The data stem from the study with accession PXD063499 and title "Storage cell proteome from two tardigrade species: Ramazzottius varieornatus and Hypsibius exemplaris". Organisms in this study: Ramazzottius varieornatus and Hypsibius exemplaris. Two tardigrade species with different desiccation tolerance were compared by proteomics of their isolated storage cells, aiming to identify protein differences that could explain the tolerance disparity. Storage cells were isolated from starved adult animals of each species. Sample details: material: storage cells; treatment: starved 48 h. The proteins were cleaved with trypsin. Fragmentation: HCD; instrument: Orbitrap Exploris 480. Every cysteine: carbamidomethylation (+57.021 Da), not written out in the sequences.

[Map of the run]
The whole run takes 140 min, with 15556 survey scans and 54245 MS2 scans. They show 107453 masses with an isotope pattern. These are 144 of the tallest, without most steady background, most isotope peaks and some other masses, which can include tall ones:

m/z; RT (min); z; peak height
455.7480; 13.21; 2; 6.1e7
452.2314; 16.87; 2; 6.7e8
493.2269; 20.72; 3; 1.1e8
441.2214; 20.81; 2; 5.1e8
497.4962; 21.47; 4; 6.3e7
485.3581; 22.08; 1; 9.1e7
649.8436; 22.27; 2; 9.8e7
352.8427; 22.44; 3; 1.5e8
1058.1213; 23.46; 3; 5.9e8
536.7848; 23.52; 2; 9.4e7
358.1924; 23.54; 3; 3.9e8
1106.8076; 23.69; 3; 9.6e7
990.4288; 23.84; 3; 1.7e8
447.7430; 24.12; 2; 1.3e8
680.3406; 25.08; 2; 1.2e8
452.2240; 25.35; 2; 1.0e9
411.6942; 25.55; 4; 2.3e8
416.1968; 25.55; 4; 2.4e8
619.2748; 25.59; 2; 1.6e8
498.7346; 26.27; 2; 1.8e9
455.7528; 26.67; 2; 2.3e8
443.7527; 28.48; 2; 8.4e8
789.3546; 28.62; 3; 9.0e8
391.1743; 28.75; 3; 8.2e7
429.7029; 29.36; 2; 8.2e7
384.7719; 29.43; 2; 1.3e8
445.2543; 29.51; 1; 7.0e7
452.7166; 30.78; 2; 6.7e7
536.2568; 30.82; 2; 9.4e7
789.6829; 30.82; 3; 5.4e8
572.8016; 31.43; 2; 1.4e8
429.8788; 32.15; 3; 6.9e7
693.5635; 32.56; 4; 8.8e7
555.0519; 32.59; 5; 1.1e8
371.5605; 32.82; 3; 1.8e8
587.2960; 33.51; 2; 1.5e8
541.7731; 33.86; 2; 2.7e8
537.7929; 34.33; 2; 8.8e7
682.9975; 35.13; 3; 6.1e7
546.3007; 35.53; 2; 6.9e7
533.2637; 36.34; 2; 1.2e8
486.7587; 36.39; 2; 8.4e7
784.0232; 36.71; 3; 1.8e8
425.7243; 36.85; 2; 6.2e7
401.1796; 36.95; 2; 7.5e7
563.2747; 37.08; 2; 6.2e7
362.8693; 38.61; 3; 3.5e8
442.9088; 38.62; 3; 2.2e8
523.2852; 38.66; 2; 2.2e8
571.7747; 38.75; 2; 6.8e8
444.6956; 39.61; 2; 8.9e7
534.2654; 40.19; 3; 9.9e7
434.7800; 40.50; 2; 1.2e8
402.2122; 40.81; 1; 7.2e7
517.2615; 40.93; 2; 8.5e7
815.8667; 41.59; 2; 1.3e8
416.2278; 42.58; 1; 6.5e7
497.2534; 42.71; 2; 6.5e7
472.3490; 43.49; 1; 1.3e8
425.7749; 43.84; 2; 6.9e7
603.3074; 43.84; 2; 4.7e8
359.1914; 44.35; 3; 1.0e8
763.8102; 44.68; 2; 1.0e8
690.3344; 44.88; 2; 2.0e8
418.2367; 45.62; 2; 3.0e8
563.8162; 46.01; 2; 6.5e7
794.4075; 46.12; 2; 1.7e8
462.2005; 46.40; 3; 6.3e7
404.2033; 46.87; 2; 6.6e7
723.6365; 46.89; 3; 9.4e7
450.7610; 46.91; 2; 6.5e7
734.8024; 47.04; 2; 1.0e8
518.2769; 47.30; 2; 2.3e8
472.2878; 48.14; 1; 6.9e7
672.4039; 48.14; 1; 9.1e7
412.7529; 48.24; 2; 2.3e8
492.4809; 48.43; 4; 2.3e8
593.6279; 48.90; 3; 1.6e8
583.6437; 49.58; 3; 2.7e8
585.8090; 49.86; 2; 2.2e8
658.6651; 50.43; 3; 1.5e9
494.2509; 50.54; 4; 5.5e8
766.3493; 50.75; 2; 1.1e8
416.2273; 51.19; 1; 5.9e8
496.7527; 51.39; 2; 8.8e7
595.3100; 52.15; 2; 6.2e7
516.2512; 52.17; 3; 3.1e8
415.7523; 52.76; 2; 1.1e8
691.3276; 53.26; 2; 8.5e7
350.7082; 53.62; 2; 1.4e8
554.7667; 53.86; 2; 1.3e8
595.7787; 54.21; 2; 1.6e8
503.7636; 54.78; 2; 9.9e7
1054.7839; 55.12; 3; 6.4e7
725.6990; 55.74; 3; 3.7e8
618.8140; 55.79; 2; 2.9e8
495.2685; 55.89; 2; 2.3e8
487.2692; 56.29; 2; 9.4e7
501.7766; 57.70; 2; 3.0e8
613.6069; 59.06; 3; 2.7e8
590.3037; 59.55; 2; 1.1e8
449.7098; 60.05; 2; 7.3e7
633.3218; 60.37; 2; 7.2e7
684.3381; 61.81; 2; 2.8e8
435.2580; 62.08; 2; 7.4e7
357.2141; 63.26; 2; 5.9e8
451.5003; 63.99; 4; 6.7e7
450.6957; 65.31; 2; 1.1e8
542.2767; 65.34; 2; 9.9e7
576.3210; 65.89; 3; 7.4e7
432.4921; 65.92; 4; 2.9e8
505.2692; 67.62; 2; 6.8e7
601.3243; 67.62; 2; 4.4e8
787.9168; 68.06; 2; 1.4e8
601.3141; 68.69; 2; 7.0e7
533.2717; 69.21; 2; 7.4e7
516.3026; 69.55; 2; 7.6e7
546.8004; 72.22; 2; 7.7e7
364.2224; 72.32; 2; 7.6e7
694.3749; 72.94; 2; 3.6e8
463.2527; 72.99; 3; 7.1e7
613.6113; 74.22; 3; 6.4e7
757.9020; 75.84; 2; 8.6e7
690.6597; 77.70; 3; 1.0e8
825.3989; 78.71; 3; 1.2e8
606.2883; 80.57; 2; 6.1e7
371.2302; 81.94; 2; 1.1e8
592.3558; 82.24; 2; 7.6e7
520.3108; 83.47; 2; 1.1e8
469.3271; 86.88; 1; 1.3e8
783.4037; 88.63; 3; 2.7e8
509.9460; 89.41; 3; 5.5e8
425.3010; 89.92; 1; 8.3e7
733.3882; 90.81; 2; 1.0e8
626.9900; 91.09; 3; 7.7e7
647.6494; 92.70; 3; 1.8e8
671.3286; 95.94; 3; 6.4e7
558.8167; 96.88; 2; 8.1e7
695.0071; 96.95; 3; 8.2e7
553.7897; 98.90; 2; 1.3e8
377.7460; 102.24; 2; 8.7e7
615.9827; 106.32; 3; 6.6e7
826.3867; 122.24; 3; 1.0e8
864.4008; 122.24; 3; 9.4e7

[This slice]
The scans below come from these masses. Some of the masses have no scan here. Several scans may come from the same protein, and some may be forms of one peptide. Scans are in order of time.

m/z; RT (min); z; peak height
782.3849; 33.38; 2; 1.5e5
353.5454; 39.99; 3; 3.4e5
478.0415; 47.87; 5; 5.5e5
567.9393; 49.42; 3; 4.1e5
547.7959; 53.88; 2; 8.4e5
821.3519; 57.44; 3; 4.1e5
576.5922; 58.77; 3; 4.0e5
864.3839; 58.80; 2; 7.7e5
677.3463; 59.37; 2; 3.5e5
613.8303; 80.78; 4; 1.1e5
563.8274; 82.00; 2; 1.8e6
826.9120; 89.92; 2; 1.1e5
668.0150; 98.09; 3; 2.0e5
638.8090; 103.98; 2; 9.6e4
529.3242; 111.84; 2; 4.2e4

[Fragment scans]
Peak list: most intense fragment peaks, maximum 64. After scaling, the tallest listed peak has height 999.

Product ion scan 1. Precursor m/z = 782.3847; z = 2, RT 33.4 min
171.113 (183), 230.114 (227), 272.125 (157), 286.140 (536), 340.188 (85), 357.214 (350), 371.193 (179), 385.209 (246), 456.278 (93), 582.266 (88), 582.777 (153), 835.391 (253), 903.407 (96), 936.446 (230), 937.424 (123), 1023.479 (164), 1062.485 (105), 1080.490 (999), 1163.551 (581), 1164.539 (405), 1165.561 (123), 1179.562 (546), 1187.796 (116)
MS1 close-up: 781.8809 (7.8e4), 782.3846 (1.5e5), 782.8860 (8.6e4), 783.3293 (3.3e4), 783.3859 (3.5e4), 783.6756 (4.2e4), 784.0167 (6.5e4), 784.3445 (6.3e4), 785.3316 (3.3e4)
Peptide candidates:
* IGDVVGSTGGSQQSSGK - highly likely
Interpreted peaks:
171.113 183 b2
230.114 227 unassigned
272.125 157 internal GDV
286.140 536 b3
340.188 85 unassigned
357.214 350 a4
371.193 179 internal GDVV
385.209 246 b4
456.278 93 unassigned
582.266 88 unassigned
582.777 153 unassigned
835.391 253 y9
903.407 96 unassigned
936.446 230 y10
937.424 123 unassigned
1023.479 164 y11
1062.485 105 y12-H2O
1080.490 999 y12
1163.551 581 unassigned
1164.539 405 unassigned
1165.561 123 unassigned
1179.562 546 y13
1187.796 116 unassigned

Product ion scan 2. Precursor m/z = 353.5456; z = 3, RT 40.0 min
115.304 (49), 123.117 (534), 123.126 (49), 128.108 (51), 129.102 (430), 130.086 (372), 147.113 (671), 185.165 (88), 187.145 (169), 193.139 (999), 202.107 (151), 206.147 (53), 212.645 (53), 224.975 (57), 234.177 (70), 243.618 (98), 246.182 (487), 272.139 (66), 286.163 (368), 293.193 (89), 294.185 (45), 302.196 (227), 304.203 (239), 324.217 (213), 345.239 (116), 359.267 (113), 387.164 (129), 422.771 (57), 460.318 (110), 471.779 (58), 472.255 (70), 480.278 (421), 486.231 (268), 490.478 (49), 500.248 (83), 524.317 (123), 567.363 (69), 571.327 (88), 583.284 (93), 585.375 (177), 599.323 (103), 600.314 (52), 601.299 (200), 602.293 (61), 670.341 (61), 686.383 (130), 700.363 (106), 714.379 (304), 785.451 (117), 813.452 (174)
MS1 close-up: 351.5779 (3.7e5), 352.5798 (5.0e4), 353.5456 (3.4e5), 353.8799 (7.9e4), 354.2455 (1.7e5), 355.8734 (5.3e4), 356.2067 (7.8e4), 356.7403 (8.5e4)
Peptide candidates:
* VDRDLTIVK - almost certain
Interpreted peaks:
115.304 49 unassigned
123.117 534 unassigned
123.126 49 unassigned
128.108 51 unassigned
129.102 430 y1-H2O
130.086 372 y1-NH3
147.113 671 y1
185.165 88 unassigned
187.145 169 unassigned
193.139 999 unassigned
202.107 151 unassigned
206.147 53 unassigned
212.645 53 unassigned
224.975 57 unassigned
234.177 70 unassigned
243.618 98 b4++
246.182 487 y2
272.139 66 unassigned
286.163 368 unassigned
293.193 89 unassigned
294.185 45 unassigned
302.196 227 unassigned
304.203 239 unassigned
324.217 213 unassigned
345.239 116 unassigned
359.267 113 y3
387.164 129 internal DRD
422.771 57 y7++
460.318 110 y4
471.779 58 unassigned
472.255 70 unassigned
480.278 421 y8++
486.231 268 b4
490.478 49 unassigned
500.248 83 internal DRDL
524.317 123 unassigned
567.363 69 unassigned
571.327 88 unassigned
583.284 93 unassigned
585.375 177 unassigned
599.323 103 b5
600.314 52 unassigned
601.299 200 unassigned
602.293 61 unassigned
670.341 61 unassigned
686.383 130 unassigned
700.363 106 b6
714.379 304 unassigned
785.451 117 a7
813.452 174 b7

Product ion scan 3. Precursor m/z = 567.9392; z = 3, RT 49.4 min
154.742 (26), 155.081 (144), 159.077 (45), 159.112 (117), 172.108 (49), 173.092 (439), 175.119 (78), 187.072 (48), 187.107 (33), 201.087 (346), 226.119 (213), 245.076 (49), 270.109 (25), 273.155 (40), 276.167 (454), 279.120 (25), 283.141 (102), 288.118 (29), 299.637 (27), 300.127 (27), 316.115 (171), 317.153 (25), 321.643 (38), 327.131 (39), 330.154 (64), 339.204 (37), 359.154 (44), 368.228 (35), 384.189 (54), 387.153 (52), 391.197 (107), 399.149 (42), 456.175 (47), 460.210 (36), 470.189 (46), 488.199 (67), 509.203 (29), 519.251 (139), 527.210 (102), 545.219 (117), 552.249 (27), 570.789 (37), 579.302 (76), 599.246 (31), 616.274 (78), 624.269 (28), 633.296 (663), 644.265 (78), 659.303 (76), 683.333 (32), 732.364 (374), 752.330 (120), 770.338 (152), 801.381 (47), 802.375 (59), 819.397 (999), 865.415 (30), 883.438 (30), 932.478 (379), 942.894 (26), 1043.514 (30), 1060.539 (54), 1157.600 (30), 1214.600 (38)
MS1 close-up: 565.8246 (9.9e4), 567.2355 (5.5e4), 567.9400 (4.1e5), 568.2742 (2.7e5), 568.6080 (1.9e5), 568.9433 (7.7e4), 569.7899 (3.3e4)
Peptide candidates:
* AEDATGPQISVNQDTR - almost certain
Interpreted peaks:
154.742 26 unassigned
155.081 144 internal GP
159.077 45 internal TG
159.112 117 internal SV-CO
172.108 49 unassigned
173.092 439 a2
175.119 78 y1
187.072 48 internal DA
187.107 33 internal SV
201.087 346 b2
226.119 213 internal PQ
245.076 49 internal ED
270.109 25 unassigned
273.155 40 unassigned
276.167 454 y2
279.120 25 unassigned
283.141 102 internal GPQ
288.118 29 a3
299.637 27 unassigned
300.127 27 unassigned
316.115 171 b3
317.153 25 y5++
321.643 38 unassigned
327.131 39 unassigned
330.154 64 unassigned
339.204 37 internal PQI
359.154 44 a4
368.228 35 unassigned
384.189 54 internal TGPQ
387.153 52 b4
391.197 107 y3
399.149 42 unassigned
456.175 47 unassigned
460.210 36 unassigned
470.189 46 b5-H2O
488.199 67 b5
509.203 29 unassigned
519.251 139 y4
527.210 102 b6-H2O
545.219 117 b6
552.249 27 unassigned
570.789 37 y10-NH3++
579.302 76 y10++
599.246 31 unassigned
616.274 78 y5-NH3
624.269 28 b7-H2O
633.296 663 y5
644.265 78 unassigned
659.303 76 unassigned
683.333 32 unassigned
732.364 374 y6
752.330 120 b8-H2O
770.338 152 b8
801.381 47 y7-H2O
802.375 59 y7-NH3
819.397 999 y7
865.415 30 b9-H2O
883.438 30 unassigned
932.478 379 y8
942.894 26 unassigned
1043.514 30 y9-NH3
1060.539 54 y9
1157.600 30 y10
1214.600 38 y11

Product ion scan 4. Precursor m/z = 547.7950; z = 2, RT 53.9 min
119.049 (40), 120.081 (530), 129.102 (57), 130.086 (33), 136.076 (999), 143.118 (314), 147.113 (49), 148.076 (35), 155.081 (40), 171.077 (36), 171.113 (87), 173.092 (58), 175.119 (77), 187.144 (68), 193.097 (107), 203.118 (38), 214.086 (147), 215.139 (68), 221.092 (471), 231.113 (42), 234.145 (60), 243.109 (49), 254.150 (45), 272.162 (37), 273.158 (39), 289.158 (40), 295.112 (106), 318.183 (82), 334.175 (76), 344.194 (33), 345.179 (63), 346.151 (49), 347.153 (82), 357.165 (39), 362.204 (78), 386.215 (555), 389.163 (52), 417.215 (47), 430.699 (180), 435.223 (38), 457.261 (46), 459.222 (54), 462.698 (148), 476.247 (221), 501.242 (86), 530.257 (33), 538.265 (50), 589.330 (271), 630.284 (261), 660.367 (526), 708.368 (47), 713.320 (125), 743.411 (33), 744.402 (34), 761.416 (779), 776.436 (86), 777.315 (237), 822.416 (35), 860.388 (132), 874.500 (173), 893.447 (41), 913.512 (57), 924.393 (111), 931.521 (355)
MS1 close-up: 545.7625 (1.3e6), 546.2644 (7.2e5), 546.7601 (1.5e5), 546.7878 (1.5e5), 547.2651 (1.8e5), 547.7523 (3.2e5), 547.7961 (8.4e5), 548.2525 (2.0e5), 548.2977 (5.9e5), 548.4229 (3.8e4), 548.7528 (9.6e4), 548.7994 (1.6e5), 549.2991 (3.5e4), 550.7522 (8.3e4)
Peptide candidates:
* YGLTALNQSK - almost certain
Interpreted peaks:
119.049 40 unassigned
120.081 530 unassigned
129.102 57 y1-H2O
130.086 33 y1-NH3
136.076 999 imm(Y)
143.118 314 internal GL-CO
147.113 49 y1
148.076 35 unassigned
155.081 40 internal TA-H2O
171.077 36 unassigned
171.113 87 internal GL
173.092 58 internal TA
175.119 77 unassigned
187.144 68 internal LT-CO
193.097 107 a2
203.118 38 unassigned
214.086 147 unassigned
215.139 68 internal LT
221.092 471 b2
231.113 42 unassigned
234.145 60 y2
243.109 49 internal NQ
254.150 45 internal GLT-H2O
272.162 37 internal GLT
273.158 39 unassigned
289.158 40 unassigned
295.112 106 unassigned
318.183 82 unassigned
334.175 76 b3
344.194 33 y3-H2O
345.179 63 y3-NH3
346.151 49 unassigned
347.153 82 unassigned
357.165 39 unassigned
362.204 78 y3
386.215 555 unassigned
389.163 52 unassigned
417.215 47 b4-H2O
430.699 180 unassigned
435.223 38 b4
457.261 46 y9-H2O++
459.222 54 y4-NH3
462.698 148 unassigned
476.247 221 y4
501.242 86 unassigned
530.257 33 unassigned
538.265 50 unassigned
589.330 271 y5
630.284 261 unassigned
660.367 526 y6
708.368 47 unassigned
713.320 125 unassigned
743.411 33 y7-H2O
744.402 34 unassigned
761.416 779 y7
776.436 86 unassigned
777.315 237 unassigned
822.416 35 unassigned
860.388 132 unassigned
874.500 173 y8
893.447 41 unassigned
913.512 57 y9-H2O
924.393 111 unassigned
931.521 355 y9

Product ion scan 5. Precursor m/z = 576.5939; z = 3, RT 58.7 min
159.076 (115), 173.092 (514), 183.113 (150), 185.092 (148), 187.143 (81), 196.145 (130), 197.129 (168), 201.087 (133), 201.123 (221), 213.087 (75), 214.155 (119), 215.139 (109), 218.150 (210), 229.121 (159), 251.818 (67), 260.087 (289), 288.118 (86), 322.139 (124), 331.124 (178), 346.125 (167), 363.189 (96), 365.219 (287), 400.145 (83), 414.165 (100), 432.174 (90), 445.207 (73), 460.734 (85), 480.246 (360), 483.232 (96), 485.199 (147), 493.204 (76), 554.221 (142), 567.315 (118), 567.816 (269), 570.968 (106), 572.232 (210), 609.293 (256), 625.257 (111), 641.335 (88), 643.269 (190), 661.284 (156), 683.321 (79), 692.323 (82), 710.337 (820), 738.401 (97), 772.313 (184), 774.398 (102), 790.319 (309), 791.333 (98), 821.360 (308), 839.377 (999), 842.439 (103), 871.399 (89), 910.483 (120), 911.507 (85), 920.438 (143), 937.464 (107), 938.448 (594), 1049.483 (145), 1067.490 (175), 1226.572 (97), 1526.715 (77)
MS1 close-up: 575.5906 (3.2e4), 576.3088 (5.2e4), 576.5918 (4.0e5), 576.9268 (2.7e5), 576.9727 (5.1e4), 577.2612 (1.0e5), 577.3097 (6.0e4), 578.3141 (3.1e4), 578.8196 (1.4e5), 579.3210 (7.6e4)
Peptide candidates:
* TASGDASAEVETEDFAK - almost certain
Interpreted peaks:
159.076 115 internal AS
173.092 514 b2
183.113 150 y3++
185.092 148 unassigned
187.143 81 unassigned
196.145 130 unassigned
197.129 168 unassigned
201.087 133 internal AE
201.123 221 y2-NH3
213.087 75 unassigned
214.155 119 unassigned
215.139 109 unassigned
218.150 210 y2
229.121 159 internal EV
251.818 67 unassigned
260.087 289 internal SGD
288.118 86 internal SAE
322.139 124 unassigned
331.124 178 internal ASGD
346.125 167 internal TED
363.189 96 unassigned
365.219 287 y3
400.145 83 unassigned
414.165 100 b5-H2O
432.174 90 b5
445.207 73 unassigned
460.734 85 unassigned
480.246 360 y4
483.232 96 unassigned
485.199 147 b6-H2O
493.204 76 unassigned
554.221 142 unassigned
567.315 118 unassigned
567.816 269 unassigned
570.968 106 unassigned
572.232 210 b7-H2O
609.293 256 y5
625.257 111 unassigned
641.335 88 unassigned
643.269 190 b8-H2O
661.284 156 b8
683.321 79 unassigned
692.323 82 y6-H2O
710.337 820 y6
738.401 97 unassigned
772.313 184 b9-H2O
774.398 102 unassigned
790.319 309 b9
791.333 98 unassigned
821.360 308 unassigned
839.377 999 y7
842.439 103 unassigned
871.399 89 unassigned
910.483 120 unassigned
911.507 85 unassigned
920.438 143 y8-H2O
937.464 107 unassigned
938.448 594 y8
1049.483 145 y9-H2O
1067.490 175 y9
1226.572 97 unassigned
1526.715 77 unassigned

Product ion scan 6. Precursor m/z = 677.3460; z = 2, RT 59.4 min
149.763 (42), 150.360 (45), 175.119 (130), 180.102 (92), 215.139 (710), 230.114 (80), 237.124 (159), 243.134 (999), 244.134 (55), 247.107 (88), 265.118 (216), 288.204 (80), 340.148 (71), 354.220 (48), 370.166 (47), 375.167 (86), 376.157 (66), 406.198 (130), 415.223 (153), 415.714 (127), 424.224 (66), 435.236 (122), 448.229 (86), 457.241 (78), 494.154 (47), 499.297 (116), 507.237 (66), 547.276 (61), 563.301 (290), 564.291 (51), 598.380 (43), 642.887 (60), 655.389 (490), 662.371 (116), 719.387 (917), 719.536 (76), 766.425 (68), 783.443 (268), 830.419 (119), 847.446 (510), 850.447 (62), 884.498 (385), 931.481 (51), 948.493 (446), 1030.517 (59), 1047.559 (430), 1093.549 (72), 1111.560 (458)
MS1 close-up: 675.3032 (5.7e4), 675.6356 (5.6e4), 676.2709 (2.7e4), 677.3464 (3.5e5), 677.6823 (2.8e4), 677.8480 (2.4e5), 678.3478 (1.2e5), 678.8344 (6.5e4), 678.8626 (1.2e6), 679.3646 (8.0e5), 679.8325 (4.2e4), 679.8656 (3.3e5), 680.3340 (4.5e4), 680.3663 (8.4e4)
Peptide candidates:
* LEYTQGVQM[Oxidation]LR - almost certain
Interpreted peaks:
149.763 42 unassigned
150.360 45 unassigned
175.119 130 y1
180.102 92 unassigned
215.139 710 a2
230.114 80 internal TQ
237.124 159 internal YT-CO
243.134 999 b2
244.134 55 unassigned
247.107 88 internal YT-H2O
265.118 216 internal YT
288.204 80 y2
340.148 71 unassigned
354.220 48 unassigned
370.166 47 unassigned
375.167 86 unassigned
376.157 66 unassigned
406.198 130 b3
415.223 153 unassigned
415.714 127 y7-NH3++
424.224 66 y7++
435.236 122 y3
448.229 86 unassigned
457.241 78 unassigned
494.154 47 unassigned
499.297 116 y4-CH4SO
507.237 66 b4
547.276 61 y9-H2O++
563.301 290 y4
564.291 51 unassigned
598.380 43 unassigned
642.887 60 unassigned
655.389 490 y6-CH4SO
662.371 116 y5
719.387 917 y6
719.536 76 unassigned
766.425 68 unassigned
783.443 268 y7-CH4SO
830.419 119 y7-NH3
847.446 510 y7
850.447 62 unassigned
884.498 385 y8-CH4SO
931.481 51 y8-NH3
948.493 446 y8
1030.517 59 unassigned
1047.559 430 y9-CH4SO
1093.549 72 y9-H2O
1111.560 458 y9

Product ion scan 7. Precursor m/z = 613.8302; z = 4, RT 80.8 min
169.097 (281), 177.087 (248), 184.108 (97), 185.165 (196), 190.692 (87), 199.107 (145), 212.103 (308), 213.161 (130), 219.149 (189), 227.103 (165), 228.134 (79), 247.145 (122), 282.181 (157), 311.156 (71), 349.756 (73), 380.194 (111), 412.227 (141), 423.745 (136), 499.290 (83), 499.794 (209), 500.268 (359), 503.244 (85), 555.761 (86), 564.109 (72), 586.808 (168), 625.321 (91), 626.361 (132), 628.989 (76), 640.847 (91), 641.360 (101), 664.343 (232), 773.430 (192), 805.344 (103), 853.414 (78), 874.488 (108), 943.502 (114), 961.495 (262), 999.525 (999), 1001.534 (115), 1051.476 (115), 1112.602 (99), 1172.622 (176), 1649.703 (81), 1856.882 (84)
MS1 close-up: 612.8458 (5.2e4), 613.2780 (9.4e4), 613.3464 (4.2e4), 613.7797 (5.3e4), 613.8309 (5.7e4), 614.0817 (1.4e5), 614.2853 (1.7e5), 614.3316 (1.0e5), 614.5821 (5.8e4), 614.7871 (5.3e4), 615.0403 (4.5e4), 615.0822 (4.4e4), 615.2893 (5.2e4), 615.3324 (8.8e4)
Peptide candidates:
* LVEAHNPLSPNPAIPEFTLAGHK - highly likely
Interpreted peaks:
169.097 281 internal PA
177.087 248 unassigned
184.108 97 internal NP-CO
185.165 196 a2
190.692 87 unassigned
199.107 145 internal PE-CO
212.103 308 internal NP
213.161 130 b2
219.149 189 unassigned
227.103 165 internal PE
228.134 79 unassigned
247.145 122 unassigned
282.181 157 internal PAI
311.156 71 unassigned
349.756 73 unassigned
380.194 111 internal PNPA
412.227 141 y4
423.745 136 unassigned
499.290 83 unassigned
499.794 209 unassigned
500.268 359 y9++
503.244 85 unassigned
555.761 86 unassigned
564.109 72 unassigned
586.808 168 b11++
625.321 91 unassigned
626.361 132 y6
628.989 76 unassigned
640.847 91 y12++
641.360 101 unassigned
664.343 232 b6
773.430 192 y7
805.344 103 unassigned
853.414 78 unassigned
874.488 108 b8
943.502 114 b9-H2O
961.495 262 b9
999.525 999 y9
1001.534 115 unassigned
1051.476 115 unassigned
1112.602 99 y10
1172.622 176 b11
1649.703 81 unassigned
1856.882 84 unassigned

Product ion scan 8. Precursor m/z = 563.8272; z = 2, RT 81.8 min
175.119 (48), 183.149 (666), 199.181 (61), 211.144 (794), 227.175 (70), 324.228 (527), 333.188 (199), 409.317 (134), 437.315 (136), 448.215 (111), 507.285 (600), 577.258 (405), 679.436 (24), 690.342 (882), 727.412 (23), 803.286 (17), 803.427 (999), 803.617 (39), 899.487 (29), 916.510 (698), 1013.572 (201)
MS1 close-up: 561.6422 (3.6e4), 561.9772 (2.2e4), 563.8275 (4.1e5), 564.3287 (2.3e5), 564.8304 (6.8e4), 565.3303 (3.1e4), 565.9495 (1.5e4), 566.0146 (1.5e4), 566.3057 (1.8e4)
Peptide candidates:
* LPLLIEDASR - more likely than not
* LPLLLEDASR - less likely
Mass alone cannot separate the I and L versions.
Interpreted peaks under the best match:
175.119 48 y1
183.149 666 a2
199.181 61 internal LL-CO
211.144 794 b2
227.175 70 internal LL
324.228 527 b3
333.188 199 y3
409.317 134 a4
437.315 136 b4
448.215 111 y4
507.285 600 y9++
577.258 405 y5
679.436 24 b6
690.342 882 y6
727.412 23 unassigned
803.286 17 unassigned
803.427 999 y7
803.617 39 unassigned
899.487 29 y8-NH3
916.510 698 y8
1013.572 201 y9

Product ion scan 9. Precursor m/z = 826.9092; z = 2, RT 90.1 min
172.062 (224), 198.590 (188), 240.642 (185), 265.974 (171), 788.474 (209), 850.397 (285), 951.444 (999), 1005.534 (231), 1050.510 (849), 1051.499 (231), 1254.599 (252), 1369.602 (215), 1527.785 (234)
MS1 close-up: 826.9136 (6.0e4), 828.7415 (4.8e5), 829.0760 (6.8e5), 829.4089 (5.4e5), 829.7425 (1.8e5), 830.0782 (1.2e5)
Peptide candidates:
* LGLDGFVTSSEDASVR - highly likely
Interpreted peaks:
172.062 224 unassigned
198.590 188 unassigned
240.642 185 unassigned
265.974 171 unassigned
788.474 209 unassigned
850.397 285 y8
951.444 999 y9
1005.534 231 unassigned
1050.510 849 y10
1051.499 231 unassigned
1254.599 252 y12
1369.602 215 y13
1527.785 234 unassigned

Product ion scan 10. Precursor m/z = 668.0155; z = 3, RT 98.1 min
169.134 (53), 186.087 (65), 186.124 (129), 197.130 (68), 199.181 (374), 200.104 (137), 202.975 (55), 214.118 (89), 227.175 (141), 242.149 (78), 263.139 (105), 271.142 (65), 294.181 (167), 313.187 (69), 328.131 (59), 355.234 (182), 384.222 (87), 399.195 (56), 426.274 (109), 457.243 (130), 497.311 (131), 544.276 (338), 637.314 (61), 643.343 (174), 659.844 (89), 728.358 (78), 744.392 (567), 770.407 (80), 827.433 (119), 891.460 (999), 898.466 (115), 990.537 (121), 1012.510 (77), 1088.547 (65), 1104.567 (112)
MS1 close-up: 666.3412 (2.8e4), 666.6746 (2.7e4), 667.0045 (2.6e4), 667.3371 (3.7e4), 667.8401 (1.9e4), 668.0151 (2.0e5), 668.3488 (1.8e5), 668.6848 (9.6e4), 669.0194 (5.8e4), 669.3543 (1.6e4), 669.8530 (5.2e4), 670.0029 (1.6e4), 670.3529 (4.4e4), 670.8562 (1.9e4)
Peptide candidates:
* IIQAASEGGANVFTVSYFK - almost certain
Interpreted peaks:
169.134 53 unassigned
186.087 65 internal AN
186.124 129 internal NV-CO
197.130 68 unassigned
199.181 374 a2
200.104 137 internal QA
202.975 55 unassigned
214.118 89 internal NV
227.175 141 b2
242.149 78 internal IQ
263.139 105 unassigned
271.142 65 internal QAA
294.181 167 y2
313.187 69 internal IQA
328.131 59 unassigned
355.234 182 b3
384.222 87 internal IQAA
399.195 56 unassigned
426.274 109 b4
457.243 130 y3
497.311 131 b5
544.276 338 y4
637.314 61 unassigned
643.343 174 y5
659.844 89 unassigned
728.358 78 unassigned
744.392 567 y6
770.407 80 b8
827.433 119 b9
891.460 999 y7
898.466 115 b10
990.537 121 y8
1012.510 77 b11
1088.547 65 unassigned
1104.567 112 y9

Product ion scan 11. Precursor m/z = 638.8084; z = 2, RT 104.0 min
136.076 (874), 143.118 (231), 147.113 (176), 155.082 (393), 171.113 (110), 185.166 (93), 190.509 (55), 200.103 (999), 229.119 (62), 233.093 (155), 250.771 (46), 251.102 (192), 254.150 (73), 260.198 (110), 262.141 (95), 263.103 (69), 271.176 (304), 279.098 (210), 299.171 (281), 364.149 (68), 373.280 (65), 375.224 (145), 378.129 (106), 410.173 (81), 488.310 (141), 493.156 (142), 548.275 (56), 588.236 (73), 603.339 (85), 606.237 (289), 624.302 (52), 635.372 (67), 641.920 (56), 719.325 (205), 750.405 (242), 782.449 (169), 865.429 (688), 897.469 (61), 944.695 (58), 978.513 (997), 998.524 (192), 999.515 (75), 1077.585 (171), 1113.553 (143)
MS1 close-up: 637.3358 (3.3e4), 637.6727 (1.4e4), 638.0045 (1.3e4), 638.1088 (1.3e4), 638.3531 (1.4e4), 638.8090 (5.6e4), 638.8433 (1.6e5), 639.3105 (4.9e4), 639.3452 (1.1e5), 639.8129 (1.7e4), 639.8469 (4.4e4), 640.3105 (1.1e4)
Peptide candidates:
* YDTDFFILDK - almost certain
Interpreted peaks:
136.076 874 imm(Y)
143.118 231 unassigned
147.113 176 y1
155.082 393 unassigned
171.113 110 unassigned
185.166 93 unassigned
190.509 55 unassigned
200.103 999 unassigned
229.119 62 unassigned
233.093 155 unassigned
250.771 46 unassigned
251.102 192 a2
254.150 73 unassigned
260.198 110 unassigned
262.141 95 y2
263.103 69 unassigned
271.176 304 unassigned
279.098 210 b2
299.171 281 unassigned
364.149 68 internal TDF
373.280 65 unassigned
375.224 145 y3
378.129 106 unassigned
410.173 81 internal DFF
488.310 141 y4
493.156 142 unassigned
548.275 56 y9-H2O++
588.236 73 unassigned
603.339 85 unassigned
606.237 289 unassigned
624.302 52 unassigned
635.372 67 y5
641.920 56 unassigned
719.325 205 unassigned
750.405 242 unassigned
782.449 169 y6
865.429 688 unassigned
897.469 61 y7
944.695 58 unassigned
978.513 997 unassigned
998.524 192 y8
999.515 75 unassigned
1077.585 171 unassigned
1113.553 143 y9
Probably co-isolated: GAAVLDFDDIIK, charge 2, m/z 638.84; its peaks: b3 200.103, y2 260.198, b4 299.171, y3 373.280, y5 603.339, y6 750.405, y7 865.429, y8 978.513, y9 1077.585

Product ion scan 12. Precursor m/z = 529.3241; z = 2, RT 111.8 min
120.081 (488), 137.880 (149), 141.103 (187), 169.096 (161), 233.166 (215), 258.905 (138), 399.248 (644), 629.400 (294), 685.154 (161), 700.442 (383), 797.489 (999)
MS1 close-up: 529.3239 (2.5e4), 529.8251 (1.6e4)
Peptide candidates:
* LFPALDLLR - highly likely
Interpreted peaks:
120.081 488 imm(F)
137.880 149 unassigned
141.103 187 internal PA-CO
169.096 161 internal PA
233.166 215 a2
258.905 138 unassigned
399.248 644 y7++
629.400 294 y5
685.154 161 unassigned
700.442 383 y6
797.489 999 y7

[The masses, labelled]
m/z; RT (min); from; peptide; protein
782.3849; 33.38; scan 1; IGDVVGSTGGSQQSSGK; Phospholipase A-2-activating protein (A0A1D1W6Z9)
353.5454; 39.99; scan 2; VDRDLTIVK; Aspartate--tRNA ligase, cytoplasmic (A0A1D1UCF3)
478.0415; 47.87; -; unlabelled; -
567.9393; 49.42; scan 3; AEDATGPQISVNQDTR; Aspartate--tRNA ligase, cytoplasmic (A0A1D1UCF3)
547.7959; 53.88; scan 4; YGLTALNQSK; Aspartate--tRNA ligase, cytoplasmic (A0A1D1UCF3)
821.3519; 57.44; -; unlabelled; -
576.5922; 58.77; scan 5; TASGDASAEVETEDFAK; Aspartate--tRNA ligase, cytoplasmic (A0A1D1UCF3)
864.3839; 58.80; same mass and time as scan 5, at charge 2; TASGDASAEVETEDFAK; Aspartate--tRNA ligase, cytoplasmic (A0A1D1UCF3)
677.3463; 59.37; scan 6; LEYTQGVQM[Oxidation]LR; Aspartate--tRNA ligase, cytoplasmic (A0A1D1UCF3)
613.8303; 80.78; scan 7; LVEAHNPLSPNPAIPEFTLAGHK; Phospholipase A-2-activating protein (A0A1D1W6Z9)
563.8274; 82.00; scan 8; LPLLIEDASR (I or L uncertain); Aspartate--tRNA ligase, cytoplasmic (A0A1D1UCF3)
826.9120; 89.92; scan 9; LGLDGFVTSSEDASVR; Phospholipase A-2-activating protein (A0A1D1W6Z9)
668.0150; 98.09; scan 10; IIQAASEGGANVFTVSYFK; Aspartate--tRNA ligase, cytoplasmic (A0A1D1UCF3)
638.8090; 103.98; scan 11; YDTDFFILDK; Aspartate--tRNA ligase, cytoplasmic (A0A1D1UCF3)
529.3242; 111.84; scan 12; LFPALDLLR; Phospholipase A-2-activating protein (A0A1D1W6Z9)

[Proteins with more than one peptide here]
- Scans 1, 7, 9 and 12: 4 peptides of Phospholipase A-2-activating protein (RvY_17083-1, A0A1D1W6Z9). These scans cover residues 91-113, 248-263, 386-402 and 612-620 of its 805 residues.
- Scans 2, 3, 4, 5, 6, 8, 10 and 11: 8 peptides of Aspartate--tRNA ligase, cytoplasmic (RvY_00331-1, A0A1D1UCF3). These scans cover residues 39-55, 58-67, 70-78, 181-190, 194-209, 253-271, 376-386 and 414-423 of its 531 residues.